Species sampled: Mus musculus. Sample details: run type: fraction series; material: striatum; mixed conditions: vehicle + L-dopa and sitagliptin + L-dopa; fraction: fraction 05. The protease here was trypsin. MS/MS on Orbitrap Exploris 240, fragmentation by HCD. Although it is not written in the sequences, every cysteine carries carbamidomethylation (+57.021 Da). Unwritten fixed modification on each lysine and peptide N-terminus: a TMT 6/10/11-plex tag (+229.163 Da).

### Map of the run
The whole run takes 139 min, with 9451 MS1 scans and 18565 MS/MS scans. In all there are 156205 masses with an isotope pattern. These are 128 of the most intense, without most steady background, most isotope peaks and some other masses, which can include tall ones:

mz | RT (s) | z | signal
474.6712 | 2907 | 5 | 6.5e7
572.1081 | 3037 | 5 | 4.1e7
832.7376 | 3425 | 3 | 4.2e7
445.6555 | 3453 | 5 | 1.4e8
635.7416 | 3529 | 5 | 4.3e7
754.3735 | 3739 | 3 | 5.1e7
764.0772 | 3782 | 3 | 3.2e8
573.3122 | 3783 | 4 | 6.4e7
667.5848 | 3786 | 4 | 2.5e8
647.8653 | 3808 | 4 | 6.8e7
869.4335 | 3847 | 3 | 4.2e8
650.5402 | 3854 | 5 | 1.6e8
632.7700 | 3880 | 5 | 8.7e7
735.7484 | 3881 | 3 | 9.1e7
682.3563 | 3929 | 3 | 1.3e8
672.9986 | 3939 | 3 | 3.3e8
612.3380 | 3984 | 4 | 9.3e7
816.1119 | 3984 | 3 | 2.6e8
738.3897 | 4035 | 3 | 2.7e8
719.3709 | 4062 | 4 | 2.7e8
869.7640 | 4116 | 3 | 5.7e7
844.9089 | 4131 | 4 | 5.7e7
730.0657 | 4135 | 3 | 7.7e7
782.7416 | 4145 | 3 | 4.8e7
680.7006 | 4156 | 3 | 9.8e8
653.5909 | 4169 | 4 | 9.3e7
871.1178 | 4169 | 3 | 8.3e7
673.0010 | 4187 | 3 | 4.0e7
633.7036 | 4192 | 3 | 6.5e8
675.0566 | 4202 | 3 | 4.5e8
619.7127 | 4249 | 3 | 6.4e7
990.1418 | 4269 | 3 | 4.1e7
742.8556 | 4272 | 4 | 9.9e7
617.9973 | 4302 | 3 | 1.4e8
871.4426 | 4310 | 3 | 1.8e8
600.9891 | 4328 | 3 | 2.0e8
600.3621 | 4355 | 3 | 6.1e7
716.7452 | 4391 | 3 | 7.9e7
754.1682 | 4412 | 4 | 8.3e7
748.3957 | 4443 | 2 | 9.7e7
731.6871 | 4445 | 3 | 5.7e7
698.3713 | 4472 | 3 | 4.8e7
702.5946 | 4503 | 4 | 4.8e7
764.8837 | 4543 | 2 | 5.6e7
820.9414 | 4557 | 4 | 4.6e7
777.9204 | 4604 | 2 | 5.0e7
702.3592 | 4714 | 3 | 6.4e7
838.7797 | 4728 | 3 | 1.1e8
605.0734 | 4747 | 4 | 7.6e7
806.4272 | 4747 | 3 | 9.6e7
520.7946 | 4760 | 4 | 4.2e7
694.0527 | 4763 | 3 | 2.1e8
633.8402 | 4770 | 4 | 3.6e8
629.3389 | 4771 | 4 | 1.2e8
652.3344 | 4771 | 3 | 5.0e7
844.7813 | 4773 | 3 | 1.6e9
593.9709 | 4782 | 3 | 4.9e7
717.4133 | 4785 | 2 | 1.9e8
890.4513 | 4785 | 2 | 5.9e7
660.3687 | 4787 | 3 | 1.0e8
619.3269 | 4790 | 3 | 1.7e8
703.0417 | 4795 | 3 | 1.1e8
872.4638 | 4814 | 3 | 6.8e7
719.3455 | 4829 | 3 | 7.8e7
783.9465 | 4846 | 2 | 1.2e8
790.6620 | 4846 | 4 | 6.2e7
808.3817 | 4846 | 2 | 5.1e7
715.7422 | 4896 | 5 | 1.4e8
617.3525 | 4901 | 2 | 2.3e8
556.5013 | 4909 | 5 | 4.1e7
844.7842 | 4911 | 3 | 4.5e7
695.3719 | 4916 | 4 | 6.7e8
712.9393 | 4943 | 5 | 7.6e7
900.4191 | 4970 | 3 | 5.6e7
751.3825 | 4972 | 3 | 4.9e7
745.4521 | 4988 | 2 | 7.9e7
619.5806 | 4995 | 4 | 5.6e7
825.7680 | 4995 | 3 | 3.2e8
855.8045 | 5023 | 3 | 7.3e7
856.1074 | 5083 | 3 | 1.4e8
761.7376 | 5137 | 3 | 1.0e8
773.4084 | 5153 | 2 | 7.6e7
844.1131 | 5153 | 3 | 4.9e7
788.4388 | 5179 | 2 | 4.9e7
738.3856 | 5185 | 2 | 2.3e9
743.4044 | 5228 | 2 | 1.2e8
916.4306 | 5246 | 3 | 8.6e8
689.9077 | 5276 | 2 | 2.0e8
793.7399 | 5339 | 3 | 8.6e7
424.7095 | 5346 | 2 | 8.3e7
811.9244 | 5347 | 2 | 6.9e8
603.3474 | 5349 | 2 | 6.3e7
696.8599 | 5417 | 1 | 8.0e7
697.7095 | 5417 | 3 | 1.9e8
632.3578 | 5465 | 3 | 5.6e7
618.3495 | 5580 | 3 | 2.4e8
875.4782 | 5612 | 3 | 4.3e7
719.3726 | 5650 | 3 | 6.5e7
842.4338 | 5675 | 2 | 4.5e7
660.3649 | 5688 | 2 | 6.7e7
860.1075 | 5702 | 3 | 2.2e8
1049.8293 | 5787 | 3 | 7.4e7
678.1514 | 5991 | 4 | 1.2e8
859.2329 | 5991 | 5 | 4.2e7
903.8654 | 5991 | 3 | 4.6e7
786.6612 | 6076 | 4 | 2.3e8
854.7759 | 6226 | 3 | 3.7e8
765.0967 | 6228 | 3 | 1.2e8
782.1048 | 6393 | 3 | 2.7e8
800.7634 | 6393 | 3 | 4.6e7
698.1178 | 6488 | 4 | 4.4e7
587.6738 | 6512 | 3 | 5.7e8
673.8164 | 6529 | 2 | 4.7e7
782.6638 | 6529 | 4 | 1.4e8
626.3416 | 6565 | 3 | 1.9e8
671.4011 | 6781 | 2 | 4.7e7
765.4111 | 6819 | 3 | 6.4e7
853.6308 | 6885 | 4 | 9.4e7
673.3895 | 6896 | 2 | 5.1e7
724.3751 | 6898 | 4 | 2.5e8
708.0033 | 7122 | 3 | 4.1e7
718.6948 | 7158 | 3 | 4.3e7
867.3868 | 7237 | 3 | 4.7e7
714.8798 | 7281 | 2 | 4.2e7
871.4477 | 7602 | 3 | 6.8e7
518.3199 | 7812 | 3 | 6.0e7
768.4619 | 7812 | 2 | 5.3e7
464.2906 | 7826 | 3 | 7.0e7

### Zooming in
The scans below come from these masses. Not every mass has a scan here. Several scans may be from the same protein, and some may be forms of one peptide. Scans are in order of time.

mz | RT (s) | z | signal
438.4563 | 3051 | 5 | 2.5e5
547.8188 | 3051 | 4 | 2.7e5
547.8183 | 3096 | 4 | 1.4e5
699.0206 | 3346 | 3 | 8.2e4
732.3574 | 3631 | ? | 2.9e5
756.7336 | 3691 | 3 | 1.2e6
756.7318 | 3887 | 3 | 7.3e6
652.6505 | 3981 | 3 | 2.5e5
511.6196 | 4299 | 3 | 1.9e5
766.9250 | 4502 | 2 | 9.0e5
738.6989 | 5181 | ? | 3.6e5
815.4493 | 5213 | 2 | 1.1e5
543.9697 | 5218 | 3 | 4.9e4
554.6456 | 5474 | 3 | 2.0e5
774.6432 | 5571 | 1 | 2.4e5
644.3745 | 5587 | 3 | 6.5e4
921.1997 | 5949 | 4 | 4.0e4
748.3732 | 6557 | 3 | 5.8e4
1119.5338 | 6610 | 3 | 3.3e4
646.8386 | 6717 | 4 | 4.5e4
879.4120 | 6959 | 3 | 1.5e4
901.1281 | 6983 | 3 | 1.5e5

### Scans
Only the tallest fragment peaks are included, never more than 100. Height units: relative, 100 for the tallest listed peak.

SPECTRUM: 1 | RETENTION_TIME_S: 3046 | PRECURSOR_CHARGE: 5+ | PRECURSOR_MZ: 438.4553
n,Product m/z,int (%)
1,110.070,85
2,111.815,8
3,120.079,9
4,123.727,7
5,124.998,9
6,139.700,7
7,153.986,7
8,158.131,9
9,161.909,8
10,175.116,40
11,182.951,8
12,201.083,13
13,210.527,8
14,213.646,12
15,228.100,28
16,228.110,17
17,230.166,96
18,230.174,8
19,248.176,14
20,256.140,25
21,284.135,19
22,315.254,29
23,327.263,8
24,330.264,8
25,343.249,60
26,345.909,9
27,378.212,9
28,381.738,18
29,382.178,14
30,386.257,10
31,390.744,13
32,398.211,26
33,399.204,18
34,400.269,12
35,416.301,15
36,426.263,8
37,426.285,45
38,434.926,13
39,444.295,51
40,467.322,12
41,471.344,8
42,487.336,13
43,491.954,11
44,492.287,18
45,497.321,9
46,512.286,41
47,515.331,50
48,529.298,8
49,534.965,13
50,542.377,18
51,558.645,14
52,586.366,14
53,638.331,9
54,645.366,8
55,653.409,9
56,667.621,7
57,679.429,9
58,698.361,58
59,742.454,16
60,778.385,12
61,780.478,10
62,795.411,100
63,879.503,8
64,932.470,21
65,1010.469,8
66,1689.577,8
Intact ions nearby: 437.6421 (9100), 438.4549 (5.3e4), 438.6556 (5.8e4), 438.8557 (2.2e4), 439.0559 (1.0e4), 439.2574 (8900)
Fragment assignments: y1 (175.116) | y3 (399.204) | y4 (512.286) | y5 (698.361) | y6 (795.411) | y6(2+) (398.211) | y7 (932.470) | y8(2+) (645.366) | y10(3+) (491.954) | y11(3+) (534.965) | y12(3+) (558.645) | b1 (343.249) | b2 (444.295) | b3 (515.331) | b4 (586.366) | y3-NH3 (382.178) | y6-NH3 (778.385) | b2-H2O (426.285) | b3-H2O (497.321) | a1 (315.254) | a2 (416.301) | a3 (487.336) | int(AE) (201.083) | int(PW-CO) (256.140) | int(PW) (284.135) | int(LK) (471.344) | int(ALK) (542.377) | imm(H) (110.070) | tag ion (230.166) | y10(3+) 13C (492.287)
Peptide call: ITAAEALKHPWISHR
P(correct): 99%
Runners-up: n/a
Source protein: Calcium/calmodulin-dependent protein kinase type II subunit alpha (Camk2a, P11798)

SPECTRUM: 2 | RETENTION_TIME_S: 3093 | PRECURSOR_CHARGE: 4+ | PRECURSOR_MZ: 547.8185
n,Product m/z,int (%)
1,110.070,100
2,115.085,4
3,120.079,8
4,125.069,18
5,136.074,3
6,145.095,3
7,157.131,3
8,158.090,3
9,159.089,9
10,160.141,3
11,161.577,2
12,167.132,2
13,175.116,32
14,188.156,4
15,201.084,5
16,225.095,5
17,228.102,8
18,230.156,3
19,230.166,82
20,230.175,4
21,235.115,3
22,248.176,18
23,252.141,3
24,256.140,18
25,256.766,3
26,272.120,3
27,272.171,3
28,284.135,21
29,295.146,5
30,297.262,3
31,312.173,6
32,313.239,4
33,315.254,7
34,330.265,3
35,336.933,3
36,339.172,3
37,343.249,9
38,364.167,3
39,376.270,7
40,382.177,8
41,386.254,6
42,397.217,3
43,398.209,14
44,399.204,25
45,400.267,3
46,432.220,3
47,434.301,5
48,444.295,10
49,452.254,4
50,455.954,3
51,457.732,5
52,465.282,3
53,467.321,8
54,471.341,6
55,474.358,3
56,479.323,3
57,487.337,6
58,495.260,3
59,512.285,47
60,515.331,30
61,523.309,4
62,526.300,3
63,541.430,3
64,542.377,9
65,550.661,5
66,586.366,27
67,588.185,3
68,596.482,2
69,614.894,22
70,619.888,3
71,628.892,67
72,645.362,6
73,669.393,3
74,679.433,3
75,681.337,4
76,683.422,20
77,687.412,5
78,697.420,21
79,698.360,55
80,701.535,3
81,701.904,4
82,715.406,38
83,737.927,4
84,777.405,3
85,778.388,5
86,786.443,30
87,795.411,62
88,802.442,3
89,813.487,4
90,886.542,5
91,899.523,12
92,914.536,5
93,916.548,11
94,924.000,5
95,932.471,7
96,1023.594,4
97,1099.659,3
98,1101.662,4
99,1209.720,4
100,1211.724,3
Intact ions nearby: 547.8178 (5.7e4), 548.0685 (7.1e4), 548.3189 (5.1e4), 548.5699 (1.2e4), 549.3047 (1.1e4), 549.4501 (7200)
The same neutral mass as scan 1, in a different charge state. Recurring here: scan 1's y1, y3, y4, y5, y6, y6(2+), y7 and y8(2+).
Fragment assignments: y1 (175.116) | y2 (312.173) | y3 (399.204) | y4 (512.285) | y5 (698.360) | y6 (795.411) | y6(2+) (398.209) | y7 (932.471) | y8(2+) (645.362) | y9(2+) (701.904) | b1 (343.249) | b2 (444.295) | b3 (515.331) | b4 (586.366) | b5 (715.406) | b6 (786.443) | b7 (899.523) | b8(2+) (628.892) | b9(2+) (697.420) | b9(3+) (465.282) | y1-NH3 (158.090) | y2-NH3 (295.146) | y3-NH3 (382.177) | y4-NH3 (495.260) | y5-NH3 (681.337) | y6-H2O (777.405) | y6-NH3 (778.388) | y7-H2O(2+) (457.732) | b8-H2O(2+) (619.888) | a1 (315.254) | a3 (487.337) | a5 (687.412) | int(AE) (201.084) | int(SH) (225.095) | int(HP) (235.115) | int(PW-CO) (256.140) | int(AAE) (272.120) | int(PW) (284.135) | int(PWI) (397.217) | int(LK) (471.341) | int(ALK) (542.377) | int(ALKH) (679.433) | imm(H) (110.070) | imm(W) (159.089) | tag ion (230.166)
Peptide call: ITAAEALKHPWISHR
P(correct): 99%
Runners-up: n/a
Source protein: Calcium/calmodulin-dependent protein kinase type II subunit alpha (Camk2a, P11798)

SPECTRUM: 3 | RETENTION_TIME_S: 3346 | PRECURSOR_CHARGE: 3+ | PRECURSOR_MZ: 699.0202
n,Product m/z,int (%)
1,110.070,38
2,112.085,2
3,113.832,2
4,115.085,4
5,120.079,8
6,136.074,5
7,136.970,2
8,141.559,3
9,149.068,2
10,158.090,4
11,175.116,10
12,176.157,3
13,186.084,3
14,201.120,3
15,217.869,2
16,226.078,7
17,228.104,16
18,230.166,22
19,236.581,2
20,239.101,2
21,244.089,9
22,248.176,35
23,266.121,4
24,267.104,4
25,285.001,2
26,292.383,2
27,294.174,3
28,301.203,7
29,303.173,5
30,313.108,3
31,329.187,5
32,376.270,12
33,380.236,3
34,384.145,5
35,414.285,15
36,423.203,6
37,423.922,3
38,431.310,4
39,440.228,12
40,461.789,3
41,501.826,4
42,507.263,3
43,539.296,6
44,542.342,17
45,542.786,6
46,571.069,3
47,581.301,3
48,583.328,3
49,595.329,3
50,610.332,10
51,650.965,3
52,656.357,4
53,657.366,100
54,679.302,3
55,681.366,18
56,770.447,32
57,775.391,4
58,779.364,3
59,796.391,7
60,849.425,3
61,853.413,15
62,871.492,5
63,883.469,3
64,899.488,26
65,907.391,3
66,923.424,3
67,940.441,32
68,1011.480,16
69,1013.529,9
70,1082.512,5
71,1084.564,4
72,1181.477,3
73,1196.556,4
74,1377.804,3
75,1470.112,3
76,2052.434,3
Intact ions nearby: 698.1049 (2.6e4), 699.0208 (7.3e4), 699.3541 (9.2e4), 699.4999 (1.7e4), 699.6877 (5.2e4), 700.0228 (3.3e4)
Fragment assignments: y1 (175.116) | y2 (303.173) | y3 (440.228) | y4 (539.296) | y5 (610.332) | y6 (681.366) | y7 (796.391) | y8 (853.413) | y9 (940.441) | y10 (1011.480) | y11 (1082.512) | y12 (1196.556) | b1 (301.203) | b2 (414.285) | b3 (542.342) | b4 (657.366) | b5 (770.447) | b6 (899.488) | b7 (1013.529) | b8 (1084.564) | y1-NH3 (158.090) | y3-NH3 (423.203) | y7-NH3 (779.364) | y9-NH3 (923.424) | a6 (871.492) | int(NA) (186.084) | int(QD) (244.089) | int(HQ) (266.121) | imm(H) (110.070) | imm(R-NH3) (112.085) | tag ion (230.166)
Peptide call: ALQDLENAASGDAAVHQR
P(correct): 99%
Runners-up: n/a
Source protein: Regulation of nuclear pre-mRNA domain-containing protein 1A (Rprd1a, Q8VDS4)

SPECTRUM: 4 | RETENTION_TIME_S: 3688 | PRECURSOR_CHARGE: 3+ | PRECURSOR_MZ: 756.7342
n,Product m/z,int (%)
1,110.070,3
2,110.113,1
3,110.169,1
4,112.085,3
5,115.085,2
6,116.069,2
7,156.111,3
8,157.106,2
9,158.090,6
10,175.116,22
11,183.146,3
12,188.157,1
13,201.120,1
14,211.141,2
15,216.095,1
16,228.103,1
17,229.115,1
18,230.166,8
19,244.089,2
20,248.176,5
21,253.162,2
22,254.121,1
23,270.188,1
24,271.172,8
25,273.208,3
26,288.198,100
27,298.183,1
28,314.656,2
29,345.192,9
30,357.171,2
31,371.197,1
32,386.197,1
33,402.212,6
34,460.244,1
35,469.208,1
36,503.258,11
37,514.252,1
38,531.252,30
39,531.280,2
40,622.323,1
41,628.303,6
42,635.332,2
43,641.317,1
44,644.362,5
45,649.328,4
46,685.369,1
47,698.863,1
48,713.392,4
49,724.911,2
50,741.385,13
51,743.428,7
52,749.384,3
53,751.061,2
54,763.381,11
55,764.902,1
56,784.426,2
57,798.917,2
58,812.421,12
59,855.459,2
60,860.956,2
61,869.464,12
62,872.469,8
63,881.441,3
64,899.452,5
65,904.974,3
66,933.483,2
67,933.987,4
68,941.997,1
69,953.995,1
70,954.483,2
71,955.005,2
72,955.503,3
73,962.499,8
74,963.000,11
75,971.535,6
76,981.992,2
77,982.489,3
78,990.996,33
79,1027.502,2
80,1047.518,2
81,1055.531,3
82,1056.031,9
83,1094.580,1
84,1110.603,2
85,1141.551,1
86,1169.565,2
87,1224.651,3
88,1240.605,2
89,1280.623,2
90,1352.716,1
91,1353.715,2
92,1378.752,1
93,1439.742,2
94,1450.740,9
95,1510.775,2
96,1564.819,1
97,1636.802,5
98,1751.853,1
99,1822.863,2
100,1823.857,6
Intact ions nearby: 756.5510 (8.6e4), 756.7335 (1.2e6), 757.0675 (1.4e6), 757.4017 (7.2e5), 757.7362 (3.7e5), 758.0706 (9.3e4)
Fragment assignments: y1 (175.116) | y2 (288.198) | y4 (460.244) | y5 (531.280) | y6 (644.362) | y7 (743.428) | y8 (872.469) | y9 (971.535) | y12(2+) (685.369) | y17(2+) (933.987) | y18(2+) (962.499) | b1 (345.192) | b2 (402.212) | b3 (531.252) | b4 (628.303) | b5 (741.385) | b6 (812.421) | b7 (899.452) | b8 (1027.502) | b9 (1141.551) | b10(2+) (649.328) | b11(2+) (698.863) | b12(2+) (763.381) | b14(2+) (869.464) | b15(2+) (904.974) | b16(2+) (933.483) | b17(2+) (990.996) | y1-H2O (157.106) | y1-NH3 (158.090) | y2-H2O (270.188) | y2-NH3 (271.172) | y3-NH3 (386.197) | y5-NH3 (514.252) | y10-NH3 (1110.603) | y11-NH3 (1224.651) | y12-NH3 (1352.716) | y13-NH3 (1439.742) | y14-NH3 (1510.775) | y18-NH3(2+) (953.995) | b7-H2O (881.441) | b10-NH3 (1280.623) | b17-H2O(2+) (981.992) | b17-NH3(2+) (982.489) | a3 (503.258) | a5 (713.392) | a6 (784.426) | parent-NH3(3+) (751.061) | int(PL-CO) (183.146) | int(VE-CO) (201.120) | int(PL) (211.141) | int(SQ) (216.095) | int(VE) (229.115) | int(AGD) (244.089) | int(LAGD) (357.171) | imm(R-NH3) (112.085) | tag ion (230.166) | y18(2+) 13C (963.000) | y12-NH3 13C (1353.715)
Peptide call: N(deam)GEPLASQNRVEVLAGDLR
P(correct): 99%
Runners-up: n/a
Source protein: Contactin-2 (Cntn2, Q61330)

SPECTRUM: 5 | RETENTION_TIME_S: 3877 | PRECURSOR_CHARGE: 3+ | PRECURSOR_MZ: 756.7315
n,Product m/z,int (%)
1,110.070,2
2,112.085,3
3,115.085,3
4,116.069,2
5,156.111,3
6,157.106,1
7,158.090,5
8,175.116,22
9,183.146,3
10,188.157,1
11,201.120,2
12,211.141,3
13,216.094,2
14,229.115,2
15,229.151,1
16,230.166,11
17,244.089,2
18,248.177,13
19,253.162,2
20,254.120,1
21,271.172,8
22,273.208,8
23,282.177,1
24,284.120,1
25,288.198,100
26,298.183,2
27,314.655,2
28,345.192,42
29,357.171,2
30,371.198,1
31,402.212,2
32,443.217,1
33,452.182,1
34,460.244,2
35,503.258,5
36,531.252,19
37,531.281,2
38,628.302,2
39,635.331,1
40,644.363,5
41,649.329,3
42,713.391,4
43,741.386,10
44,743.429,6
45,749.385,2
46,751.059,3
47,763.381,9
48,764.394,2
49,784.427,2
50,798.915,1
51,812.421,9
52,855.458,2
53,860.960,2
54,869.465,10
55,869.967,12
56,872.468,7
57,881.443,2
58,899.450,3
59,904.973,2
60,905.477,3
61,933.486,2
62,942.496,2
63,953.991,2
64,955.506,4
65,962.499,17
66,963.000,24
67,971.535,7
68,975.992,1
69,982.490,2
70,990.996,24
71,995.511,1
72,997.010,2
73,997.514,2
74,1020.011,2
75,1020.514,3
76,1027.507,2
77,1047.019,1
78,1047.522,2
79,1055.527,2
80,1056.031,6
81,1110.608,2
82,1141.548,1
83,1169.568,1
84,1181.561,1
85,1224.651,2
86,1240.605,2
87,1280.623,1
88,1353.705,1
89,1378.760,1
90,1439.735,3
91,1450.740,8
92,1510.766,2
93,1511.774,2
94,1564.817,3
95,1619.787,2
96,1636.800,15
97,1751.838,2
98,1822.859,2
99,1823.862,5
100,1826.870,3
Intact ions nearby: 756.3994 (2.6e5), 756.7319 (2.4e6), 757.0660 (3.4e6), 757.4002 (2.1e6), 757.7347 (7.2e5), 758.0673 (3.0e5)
Same precursor as scan 4, but 3 min later. Recurring here: that scan's y2, y4, y5, y6, y7, y8, y9 and y18(2+).
Fragment assignments: y1 (175.116) | y2 (288.198) | y4 (460.244) | y5 (531.281) | y6 (644.363) | y7 (743.429) | y8 (872.468) | y9 (971.535) | y18(2+) (962.499) | b1 (345.192) | b2 (402.212) | b3 (531.252) | b4 (628.302) | b5 (741.386) | b6 (812.421) | b7 (899.450) | b8 (1027.507) | b9 (1141.548) | b10(2+) (649.329) | b12(2+) (763.381) | b15(2+) (904.973) | b16(2+) (933.486) | b17(2+) (990.996) | y1-H2O (157.106) | y1-NH3 (158.090) | y2-NH3 (271.172) | y4-NH3 (443.217) | y10-NH3 (1110.608) | y11-NH3 (1224.651) | y13-NH3 (1439.735) | y14-NH3 (1510.766) | y16-NH3(2+) (860.960) | y18-NH3(2+) (953.991) | b7-H2O (881.443) | b10-NH3 (1280.623) | b17-NH3(2+) (982.490) | a3 (503.258) | a5 (713.391) | a6 (784.427) | parent-NH3(3+) (751.059) | int(PL-CO) (183.146) | int(VE-CO) (201.120) | int(PL) (211.141) | int(SQ) (216.094) | int(VE) (229.115) | int(AGD) (244.089) | int(PLA) (282.177) | int(GEP) (284.120) | int(LAGD) (357.171) | imm(R-NH3) (112.085) | tag ion (230.166) | b15(2+) 13C (905.477) | y18(2+) 13C (963.000) | y14-NH3 13C (1511.774)
Peptide call: N(deam)GEPLASQNRVEVLAGDLR
P(correct): 99%
Runners-up: n/a
Source protein: Contactin-2 (Cntn2, Q61330)

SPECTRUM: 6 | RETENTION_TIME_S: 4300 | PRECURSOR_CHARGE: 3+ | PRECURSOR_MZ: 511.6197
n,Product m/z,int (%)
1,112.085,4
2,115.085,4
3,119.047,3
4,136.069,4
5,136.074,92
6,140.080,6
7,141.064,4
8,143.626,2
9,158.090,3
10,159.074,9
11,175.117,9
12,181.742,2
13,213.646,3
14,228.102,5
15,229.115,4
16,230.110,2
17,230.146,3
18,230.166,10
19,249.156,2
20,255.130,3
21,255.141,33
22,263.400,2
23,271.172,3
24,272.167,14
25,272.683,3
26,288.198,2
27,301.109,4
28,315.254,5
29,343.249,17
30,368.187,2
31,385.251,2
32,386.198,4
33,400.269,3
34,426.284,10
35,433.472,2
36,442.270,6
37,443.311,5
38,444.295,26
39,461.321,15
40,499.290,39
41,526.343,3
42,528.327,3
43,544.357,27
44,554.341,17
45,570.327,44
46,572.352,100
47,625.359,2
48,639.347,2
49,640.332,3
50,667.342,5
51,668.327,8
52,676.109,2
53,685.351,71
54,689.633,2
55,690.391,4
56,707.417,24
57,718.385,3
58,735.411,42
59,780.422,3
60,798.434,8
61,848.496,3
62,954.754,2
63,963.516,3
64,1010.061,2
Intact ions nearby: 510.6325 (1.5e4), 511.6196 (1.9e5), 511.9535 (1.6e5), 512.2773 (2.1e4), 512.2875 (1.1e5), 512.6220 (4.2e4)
Fragment assignments: y1 (175.117) | y2 (272.167) | y3 (385.251) | y4 (442.270) | y5 (499.290) | y6 (570.327) | y7 (685.351) | y8 (798.434) | b1 (343.249) | b2 (444.295) | b3 (572.352) | b4 (735.411) | b5 (848.496) | b6 (963.516) | y1-NH3 (158.090) | y2-NH3 (255.141) | y7-H2O (667.342) | y7-NH3 (668.327) | y8-H2O (780.422) | b2-H2O (426.284) | b3-H2O (554.341) | b4-NH3 (718.385) | a1 (315.254) | a3 (544.357) | a4 (707.417) | int(LD) (229.115) | int(TQ) (230.110) | int(DAGG) (301.109) | imm(R-NH3) (112.085) | imm(Y) (136.074) | tag ion (230.166)
Peptide call: ITQYLDAGGIPR
P(correct): 99%
Runners-up: n/a
Source protein: Calcium/calmodulin-dependent protein kinase type II subunit alpha (Camk2a, P11798)

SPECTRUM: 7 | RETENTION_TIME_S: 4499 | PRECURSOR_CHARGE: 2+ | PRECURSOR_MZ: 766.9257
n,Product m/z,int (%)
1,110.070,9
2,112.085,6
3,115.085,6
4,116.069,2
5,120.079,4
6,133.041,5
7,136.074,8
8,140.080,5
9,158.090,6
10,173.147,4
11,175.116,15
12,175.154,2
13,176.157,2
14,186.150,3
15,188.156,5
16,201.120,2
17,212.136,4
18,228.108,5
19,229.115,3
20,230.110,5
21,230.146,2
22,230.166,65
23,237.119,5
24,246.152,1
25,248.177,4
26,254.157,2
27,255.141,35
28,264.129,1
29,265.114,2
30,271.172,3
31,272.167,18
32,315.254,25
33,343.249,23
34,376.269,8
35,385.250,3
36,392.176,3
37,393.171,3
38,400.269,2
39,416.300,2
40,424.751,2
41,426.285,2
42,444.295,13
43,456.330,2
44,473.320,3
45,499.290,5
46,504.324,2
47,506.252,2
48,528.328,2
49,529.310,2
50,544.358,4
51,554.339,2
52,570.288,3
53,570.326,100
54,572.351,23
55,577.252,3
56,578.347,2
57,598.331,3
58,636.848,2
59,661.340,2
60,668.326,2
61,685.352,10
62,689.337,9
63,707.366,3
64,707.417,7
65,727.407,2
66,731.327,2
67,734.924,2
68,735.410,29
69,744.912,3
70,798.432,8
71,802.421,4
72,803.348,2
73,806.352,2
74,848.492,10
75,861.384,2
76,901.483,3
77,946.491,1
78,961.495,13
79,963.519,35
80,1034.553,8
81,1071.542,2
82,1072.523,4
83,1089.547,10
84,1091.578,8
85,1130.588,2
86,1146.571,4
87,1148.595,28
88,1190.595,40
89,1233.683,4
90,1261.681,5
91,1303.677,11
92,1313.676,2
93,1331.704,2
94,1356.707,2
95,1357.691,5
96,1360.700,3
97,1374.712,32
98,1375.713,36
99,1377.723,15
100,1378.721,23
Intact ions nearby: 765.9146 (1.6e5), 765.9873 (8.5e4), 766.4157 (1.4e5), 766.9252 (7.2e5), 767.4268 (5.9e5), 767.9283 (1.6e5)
Same neutral mass as scan 6, in a different charge state, but 3 min later. Shared peaks include that scan's b6, y1, y2, y3, y5, y6, y7 and y8.
Fragment assignments: y1 (175.116) | y2 (272.167) | y3 (385.250) | y5 (499.290) | y6 (570.326) | y7 (685.352) | y8 (798.432) | y9 (961.495) | y10 (1089.547) | y11 (1190.595) | b1 (343.249) | b2 (444.295) | b3 (572.351) | b4 (735.410) | b5 (848.492) | b6 (963.519) | b7 (1034.553) | b8 (1091.578) | b9 (1148.595) | b10 (1261.681) | y1-NH3 (158.090) | y2-H2O (254.157) | y2-NH3 (255.141) | y7-NH3 (668.326) | y10-H2O (1071.542) | y10-NH3 (1072.523) | b2-H2O (426.285) | b3-H2O (554.339) | b6-NH3 (946.491) | b9-H2O (1130.588) | a1 (315.254) | a2 (416.300) | a3 (544.358) | a4 (707.417) | a10 (1233.683) | int(LD-CO) (201.120) | int(LD) (229.115) | int(TQ) (230.110) | int(YLD) (392.176) | int(TQY) (393.171) | int(TQYL) (506.252) | imm(R-NH3) (112.085) | imm(Y) (136.074) | tag ion (230.166)
Peptide call: ITQYLDAGGIPR
P(correct): 99%
Runners-up: n/a
Source protein: Calcium/calmodulin-dependent protein kinase type II subunit alpha (Camk2a, P11798)

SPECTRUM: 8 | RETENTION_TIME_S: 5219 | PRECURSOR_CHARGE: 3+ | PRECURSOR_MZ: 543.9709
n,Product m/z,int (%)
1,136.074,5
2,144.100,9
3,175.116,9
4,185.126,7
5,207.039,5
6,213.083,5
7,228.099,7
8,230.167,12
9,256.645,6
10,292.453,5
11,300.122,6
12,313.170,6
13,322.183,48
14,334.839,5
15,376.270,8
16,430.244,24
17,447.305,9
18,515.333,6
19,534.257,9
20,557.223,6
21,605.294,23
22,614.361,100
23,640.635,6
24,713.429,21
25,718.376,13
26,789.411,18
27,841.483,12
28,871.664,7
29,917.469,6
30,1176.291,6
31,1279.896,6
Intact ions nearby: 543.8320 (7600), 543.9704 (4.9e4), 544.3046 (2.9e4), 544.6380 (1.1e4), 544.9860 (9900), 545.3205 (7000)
Fragment assignments: y1 (175.116) | y2 (322.183) | y4 (534.257) | y5 (605.294) | y6 (718.376) | y7 (789.411) | y8 (917.469) | b2 (430.244) | b4 (614.361) | b5 (713.429) | b6 (841.483) | a3 (515.333) | int(LA) (185.126) | int(PD) (213.083) | tag ion (230.167)
Peptide call: AELAVQALAPDFR
P(correct): 99%
Runners-up: n/a
Source protein: Contactin-2 (Cntn2, Q61330)

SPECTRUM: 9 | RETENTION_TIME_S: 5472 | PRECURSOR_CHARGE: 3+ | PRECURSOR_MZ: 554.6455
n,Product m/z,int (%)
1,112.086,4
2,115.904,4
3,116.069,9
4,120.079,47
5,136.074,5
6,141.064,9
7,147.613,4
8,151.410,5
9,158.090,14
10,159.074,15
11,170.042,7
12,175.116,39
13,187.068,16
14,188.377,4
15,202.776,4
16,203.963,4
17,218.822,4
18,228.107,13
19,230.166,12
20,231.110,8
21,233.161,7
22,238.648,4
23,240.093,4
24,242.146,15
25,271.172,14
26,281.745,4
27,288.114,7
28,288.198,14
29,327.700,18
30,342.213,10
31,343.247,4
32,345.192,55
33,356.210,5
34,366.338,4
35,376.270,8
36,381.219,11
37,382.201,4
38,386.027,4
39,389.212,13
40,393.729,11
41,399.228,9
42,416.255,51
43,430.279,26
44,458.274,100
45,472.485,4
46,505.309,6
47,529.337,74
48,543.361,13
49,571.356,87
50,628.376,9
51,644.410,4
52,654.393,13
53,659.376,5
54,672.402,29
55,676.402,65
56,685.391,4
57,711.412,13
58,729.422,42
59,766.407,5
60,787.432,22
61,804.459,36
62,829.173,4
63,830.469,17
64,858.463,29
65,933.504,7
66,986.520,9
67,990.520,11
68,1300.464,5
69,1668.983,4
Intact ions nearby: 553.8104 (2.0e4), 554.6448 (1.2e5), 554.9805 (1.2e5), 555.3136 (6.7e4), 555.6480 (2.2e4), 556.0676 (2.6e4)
Fragment assignments: y1 (175.116) | y2 (288.198) | y3 (416.255) | y4 (529.337) | y5 (676.402) | y6 (804.459) | y7 (933.504) | y8 (990.520) | y11(2+) (659.376) | b1 (345.192) | b2 (458.274) | b3 (571.356) | b4 (672.402) | b5 (729.422) | b6 (858.463) | b7 (986.520) | y1-NH3 (158.090) | y2-NH3 (271.172) | y3-NH3 (399.228) | y6-NH3 (787.432) | b4-H2O (654.393) | b5-H2O (711.412) | a2 (430.279) | a3 (543.361) | a4 (644.410) | a6 (830.469) | int(TG-H2O) (141.064) | int(TG) (159.074) | int(GE) (187.068) | int(IQ) (242.146) | int(TGE) (288.114) | int(QFI) (389.212) | imm(R-NH3) (112.086) | imm(F) (120.079) | tag ion (230.166)
Peptide call: DLLTGEQFIQLR
P(correct): 99%
Runners-up: n/a
Source protein: Pre-mRNA-processing factor 39 (Prpf39, Q8K2Z2)

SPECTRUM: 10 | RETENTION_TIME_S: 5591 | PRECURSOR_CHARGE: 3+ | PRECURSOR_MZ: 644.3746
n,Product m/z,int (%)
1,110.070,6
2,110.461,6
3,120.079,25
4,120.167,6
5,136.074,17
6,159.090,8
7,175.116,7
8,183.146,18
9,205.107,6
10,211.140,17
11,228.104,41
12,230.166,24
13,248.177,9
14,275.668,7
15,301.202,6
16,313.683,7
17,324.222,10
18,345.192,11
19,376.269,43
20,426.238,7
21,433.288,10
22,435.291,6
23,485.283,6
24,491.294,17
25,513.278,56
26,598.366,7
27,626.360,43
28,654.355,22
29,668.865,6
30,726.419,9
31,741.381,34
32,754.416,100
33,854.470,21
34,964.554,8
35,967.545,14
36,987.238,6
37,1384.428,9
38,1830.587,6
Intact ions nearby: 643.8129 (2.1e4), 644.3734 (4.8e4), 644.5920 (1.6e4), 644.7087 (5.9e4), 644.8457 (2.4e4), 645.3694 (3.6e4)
Fragment assignments: none made
Peptide call: none found

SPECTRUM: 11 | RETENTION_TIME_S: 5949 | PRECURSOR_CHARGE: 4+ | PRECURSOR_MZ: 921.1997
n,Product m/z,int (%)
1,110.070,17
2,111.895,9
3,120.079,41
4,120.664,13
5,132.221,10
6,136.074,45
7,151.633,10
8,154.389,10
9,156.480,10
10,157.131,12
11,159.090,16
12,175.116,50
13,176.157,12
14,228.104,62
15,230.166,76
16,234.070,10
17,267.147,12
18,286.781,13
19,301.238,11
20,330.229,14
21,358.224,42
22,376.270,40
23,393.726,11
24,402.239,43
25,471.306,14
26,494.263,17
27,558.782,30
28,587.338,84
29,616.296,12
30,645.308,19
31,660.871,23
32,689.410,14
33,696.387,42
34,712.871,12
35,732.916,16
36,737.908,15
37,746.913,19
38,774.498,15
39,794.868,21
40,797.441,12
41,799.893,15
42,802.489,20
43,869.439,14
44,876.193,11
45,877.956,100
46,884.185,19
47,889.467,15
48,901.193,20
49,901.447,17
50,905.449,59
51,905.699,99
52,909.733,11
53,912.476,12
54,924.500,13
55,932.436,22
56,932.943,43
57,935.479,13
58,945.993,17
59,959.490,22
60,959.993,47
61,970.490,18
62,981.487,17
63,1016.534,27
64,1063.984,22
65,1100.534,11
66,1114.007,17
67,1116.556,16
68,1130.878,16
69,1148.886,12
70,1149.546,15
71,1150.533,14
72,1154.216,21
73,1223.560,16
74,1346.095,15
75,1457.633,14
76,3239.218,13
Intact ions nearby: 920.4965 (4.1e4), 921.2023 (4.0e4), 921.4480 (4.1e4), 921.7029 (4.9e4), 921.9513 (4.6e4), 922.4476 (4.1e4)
Fragment assignments: y1 (175.116) | y3 (402.239) | y6(2+) (393.726) | y8(2+) (494.263) | y9 (1116.556) | y9(2+) (558.782) | y10(2+) (616.296) | b1 (358.224) | b2 (471.306) | b6(2+) (587.338) | b7(2+) (660.871) | b8(2+) (696.387) | b9(2+) (746.913) | b11(2+) (877.956) | b12(2+) (959.490) | y8-NH3 (970.490) | b9-H2O(2+) (737.908) | b11-NH3(2+) (869.439) | a1 (330.229) | imm(F) (120.079) | imm(Y) (136.074) | tag ion (230.166) | b12(2+) 13C (959.993)
Peptide call: QITKEDFATFDYILCM(ox)DESNLRDLNR
P(correct): 99%
Runners-up: n/a
Source protein: Low molecular weight phosphotyrosine protein phosphatase (Acp1, Q9D358)

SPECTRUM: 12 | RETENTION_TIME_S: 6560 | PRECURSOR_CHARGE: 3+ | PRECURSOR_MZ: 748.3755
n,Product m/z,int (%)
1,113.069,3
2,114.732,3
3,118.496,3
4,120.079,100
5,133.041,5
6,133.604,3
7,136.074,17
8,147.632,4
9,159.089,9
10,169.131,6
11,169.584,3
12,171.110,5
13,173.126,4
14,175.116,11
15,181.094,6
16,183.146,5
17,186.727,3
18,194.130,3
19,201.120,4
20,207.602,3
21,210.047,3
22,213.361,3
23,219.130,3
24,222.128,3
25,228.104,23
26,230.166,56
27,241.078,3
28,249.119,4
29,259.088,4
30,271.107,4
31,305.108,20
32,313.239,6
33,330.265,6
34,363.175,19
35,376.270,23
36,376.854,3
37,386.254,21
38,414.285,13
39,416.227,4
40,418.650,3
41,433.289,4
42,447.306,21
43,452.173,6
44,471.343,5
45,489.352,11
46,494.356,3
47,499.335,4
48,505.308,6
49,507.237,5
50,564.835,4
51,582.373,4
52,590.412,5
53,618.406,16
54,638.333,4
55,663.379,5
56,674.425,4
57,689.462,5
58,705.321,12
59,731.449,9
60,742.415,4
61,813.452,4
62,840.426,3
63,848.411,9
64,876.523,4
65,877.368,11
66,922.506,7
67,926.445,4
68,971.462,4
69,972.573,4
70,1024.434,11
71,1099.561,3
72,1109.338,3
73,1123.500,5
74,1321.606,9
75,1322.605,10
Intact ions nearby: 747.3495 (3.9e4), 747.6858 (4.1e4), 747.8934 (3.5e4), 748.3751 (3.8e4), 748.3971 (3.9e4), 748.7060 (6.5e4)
Fragment assignments: none made
Peptide call: unknown

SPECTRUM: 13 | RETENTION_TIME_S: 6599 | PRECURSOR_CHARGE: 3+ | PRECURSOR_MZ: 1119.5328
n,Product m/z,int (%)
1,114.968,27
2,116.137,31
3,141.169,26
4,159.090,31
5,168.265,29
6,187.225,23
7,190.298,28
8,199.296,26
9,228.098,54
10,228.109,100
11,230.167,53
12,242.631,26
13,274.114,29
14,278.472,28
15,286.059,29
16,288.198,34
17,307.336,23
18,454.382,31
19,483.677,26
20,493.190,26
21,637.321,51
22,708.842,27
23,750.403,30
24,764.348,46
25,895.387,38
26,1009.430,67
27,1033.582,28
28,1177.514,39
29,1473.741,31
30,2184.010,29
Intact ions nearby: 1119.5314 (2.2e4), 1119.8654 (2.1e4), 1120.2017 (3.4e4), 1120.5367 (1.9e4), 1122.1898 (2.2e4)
Fragment assignments: y2 (288.198) | y5 (637.321) | y6 (750.403) | y9 (1033.582) | b6 (764.348) | b7 (895.387) | b8 (1009.430) | y13-CH4SO (1473.741) | b10-H2O (1177.514) | imm(W) (159.090) | tag ion (230.167)
Peptide call: GSSSSEMNVSWEPVLQDM(ox)NGILLGYEIR
P(correct): 60%
Runners-up: n/a
Source protein: Contactin-2 (Cntn2, Q61330), if the peptide is right

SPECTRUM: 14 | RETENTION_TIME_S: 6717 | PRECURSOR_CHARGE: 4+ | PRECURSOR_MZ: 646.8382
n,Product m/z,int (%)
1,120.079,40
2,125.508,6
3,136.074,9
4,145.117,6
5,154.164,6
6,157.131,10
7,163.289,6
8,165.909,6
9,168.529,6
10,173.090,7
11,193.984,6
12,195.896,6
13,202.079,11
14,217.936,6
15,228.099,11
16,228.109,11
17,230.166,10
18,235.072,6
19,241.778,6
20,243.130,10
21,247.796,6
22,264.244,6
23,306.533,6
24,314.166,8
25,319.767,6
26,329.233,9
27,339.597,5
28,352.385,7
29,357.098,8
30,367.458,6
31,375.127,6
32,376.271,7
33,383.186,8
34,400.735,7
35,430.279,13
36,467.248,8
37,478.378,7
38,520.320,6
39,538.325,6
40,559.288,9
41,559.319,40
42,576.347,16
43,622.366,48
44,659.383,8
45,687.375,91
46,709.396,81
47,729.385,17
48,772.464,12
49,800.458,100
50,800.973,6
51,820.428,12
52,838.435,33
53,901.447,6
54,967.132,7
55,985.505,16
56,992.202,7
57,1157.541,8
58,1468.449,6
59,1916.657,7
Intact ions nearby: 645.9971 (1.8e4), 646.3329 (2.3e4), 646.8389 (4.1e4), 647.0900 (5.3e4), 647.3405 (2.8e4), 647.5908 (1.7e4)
Fragment assignments: y1 (376.271) | y3 (622.366) | y4 (709.396) | y5 (838.435) | y6 (985.505) | y8 (1157.541) | b1 (329.233) | b2 (430.279) | b3 (559.319) | b4 (687.375) | b5 (800.458) | y5-H2O (820.428) | a4 (659.383) | a5 (772.464) | int(SN) (202.079) | int(IE) (243.130) | int(IEA) (314.166) | imm(F) (120.079) | imm(Y) (136.074) | tag ion (230.166)
Peptide call: VTEQLIEAISNGDFESYT(-h2o)K
P(correct): 85%
Runners-up: n/a
Source protein: Calcium/calmodulin-dependent protein kinase type II subunit alpha (Camk2a, P11798)

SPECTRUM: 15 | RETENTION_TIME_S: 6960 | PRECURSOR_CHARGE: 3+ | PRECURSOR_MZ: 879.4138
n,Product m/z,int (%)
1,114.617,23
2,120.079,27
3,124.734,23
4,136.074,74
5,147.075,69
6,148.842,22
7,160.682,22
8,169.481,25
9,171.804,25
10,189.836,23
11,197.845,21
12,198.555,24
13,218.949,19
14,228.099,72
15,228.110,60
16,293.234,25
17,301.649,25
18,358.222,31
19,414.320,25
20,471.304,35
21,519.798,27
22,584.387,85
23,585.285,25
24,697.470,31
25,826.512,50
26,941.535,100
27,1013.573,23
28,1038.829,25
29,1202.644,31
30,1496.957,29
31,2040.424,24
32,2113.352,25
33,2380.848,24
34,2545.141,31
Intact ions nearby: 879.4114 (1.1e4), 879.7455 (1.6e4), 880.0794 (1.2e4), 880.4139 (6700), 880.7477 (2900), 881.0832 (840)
Fragment assignments: y1 (147.075) | b1 (358.222) | b2 (471.304) | b3 (584.387) | b4 (697.470) | b5 (826.512) | b6 (941.535) | imm(F) (120.079) | imm(Y) (136.074)
Peptide call: QLIIEDPYYGNDSDFEVVYQ
P(correct): 90%
Runners-up: n/a
Source protein: Low molecular weight phosphotyrosine protein phosphatase (Acp1, Q9D358)

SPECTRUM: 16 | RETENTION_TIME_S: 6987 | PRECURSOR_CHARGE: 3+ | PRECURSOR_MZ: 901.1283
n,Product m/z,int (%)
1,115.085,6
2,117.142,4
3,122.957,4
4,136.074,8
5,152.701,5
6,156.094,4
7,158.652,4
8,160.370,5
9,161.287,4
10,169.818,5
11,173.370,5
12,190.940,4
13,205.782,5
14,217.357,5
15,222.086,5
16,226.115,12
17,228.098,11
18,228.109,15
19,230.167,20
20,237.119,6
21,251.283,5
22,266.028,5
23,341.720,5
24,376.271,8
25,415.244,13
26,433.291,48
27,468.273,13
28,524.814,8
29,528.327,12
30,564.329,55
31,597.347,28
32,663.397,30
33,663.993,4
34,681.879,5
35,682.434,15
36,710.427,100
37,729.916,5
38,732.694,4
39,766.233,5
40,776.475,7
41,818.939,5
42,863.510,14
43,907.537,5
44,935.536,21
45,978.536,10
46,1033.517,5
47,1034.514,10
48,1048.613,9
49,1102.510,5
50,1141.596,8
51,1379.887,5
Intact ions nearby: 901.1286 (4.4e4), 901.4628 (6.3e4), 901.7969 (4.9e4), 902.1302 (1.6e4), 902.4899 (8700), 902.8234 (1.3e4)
Fragment assignments: none made
Peptide call: no reliable match

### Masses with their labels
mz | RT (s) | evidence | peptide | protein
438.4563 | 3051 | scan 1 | ITAAEALKHPWISHR | Camk2a
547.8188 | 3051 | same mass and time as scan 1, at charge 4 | ITAAEALKHPWISHR | Camk2a
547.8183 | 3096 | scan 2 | ITAAEALKHPWISHR | Camk2a
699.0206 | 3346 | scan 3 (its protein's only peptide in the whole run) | ALQDLENAASGDAAVHQR | Rprd1a (rests on one peptide)
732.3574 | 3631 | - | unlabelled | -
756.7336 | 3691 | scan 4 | N(deam)GEPLASQNRVEVLAGDLR | Cntn2
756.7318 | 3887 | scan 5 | N(deam)GEPLASQNRVEVLAGDLR | Cntn2
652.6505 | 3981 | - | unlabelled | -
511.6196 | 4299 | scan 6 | ITQYLDAGGIPR | Camk2a
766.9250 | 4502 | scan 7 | ITQYLDAGGIPR | Camk2a
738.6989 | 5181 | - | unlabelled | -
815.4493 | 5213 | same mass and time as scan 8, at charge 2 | AELAVQALAPDFR | Cntn2
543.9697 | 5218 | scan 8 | AELAVQALAPDFR | Cntn2
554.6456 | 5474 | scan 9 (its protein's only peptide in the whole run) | DLLTGEQFIQLR | Prpf39 (rests on one peptide)
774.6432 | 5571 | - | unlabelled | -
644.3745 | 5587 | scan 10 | unlabelled | -
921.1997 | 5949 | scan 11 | QITKEDFATFDYILCM(ox)DESNLRDLNR | Acp1
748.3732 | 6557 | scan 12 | unlabelled | -
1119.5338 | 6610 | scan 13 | GSSSSEMNVSWEPVLQDM(ox)NGILLGYEIR (uncertain) | Cntn2, if the peptide is right
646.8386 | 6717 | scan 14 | VTEQLIEAISNGDFESYT(-h2o)K | Camk2a
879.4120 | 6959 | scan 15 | QLIIEDPYYGNDSDFEVVYQ | Acp1
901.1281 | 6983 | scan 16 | unlabelled | -

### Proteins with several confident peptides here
- Scans 1, 2, 6, 7 and 14: 3 peptides of Calcium/calmodulin-dependent protein kinase type II subunit alpha (Camk2a, P11798). These scans cover residues 260-274, 353-371 and 434-445 of its 478 residues.
- Scans 4, 5 and 8: 2 peptides of Contactin-2 (Cntn2, Q61330). These scans cover residues 365-383 and 410-422 of its 1040 residues. Scan 13 may belong here too.
- Scans 11 and 15: 2 peptides of Low molecular weight phosphotyrosine protein phosphatase (Acp1, Q9D358). These scans cover residues 77-102 and 125-144 of its 158 residues.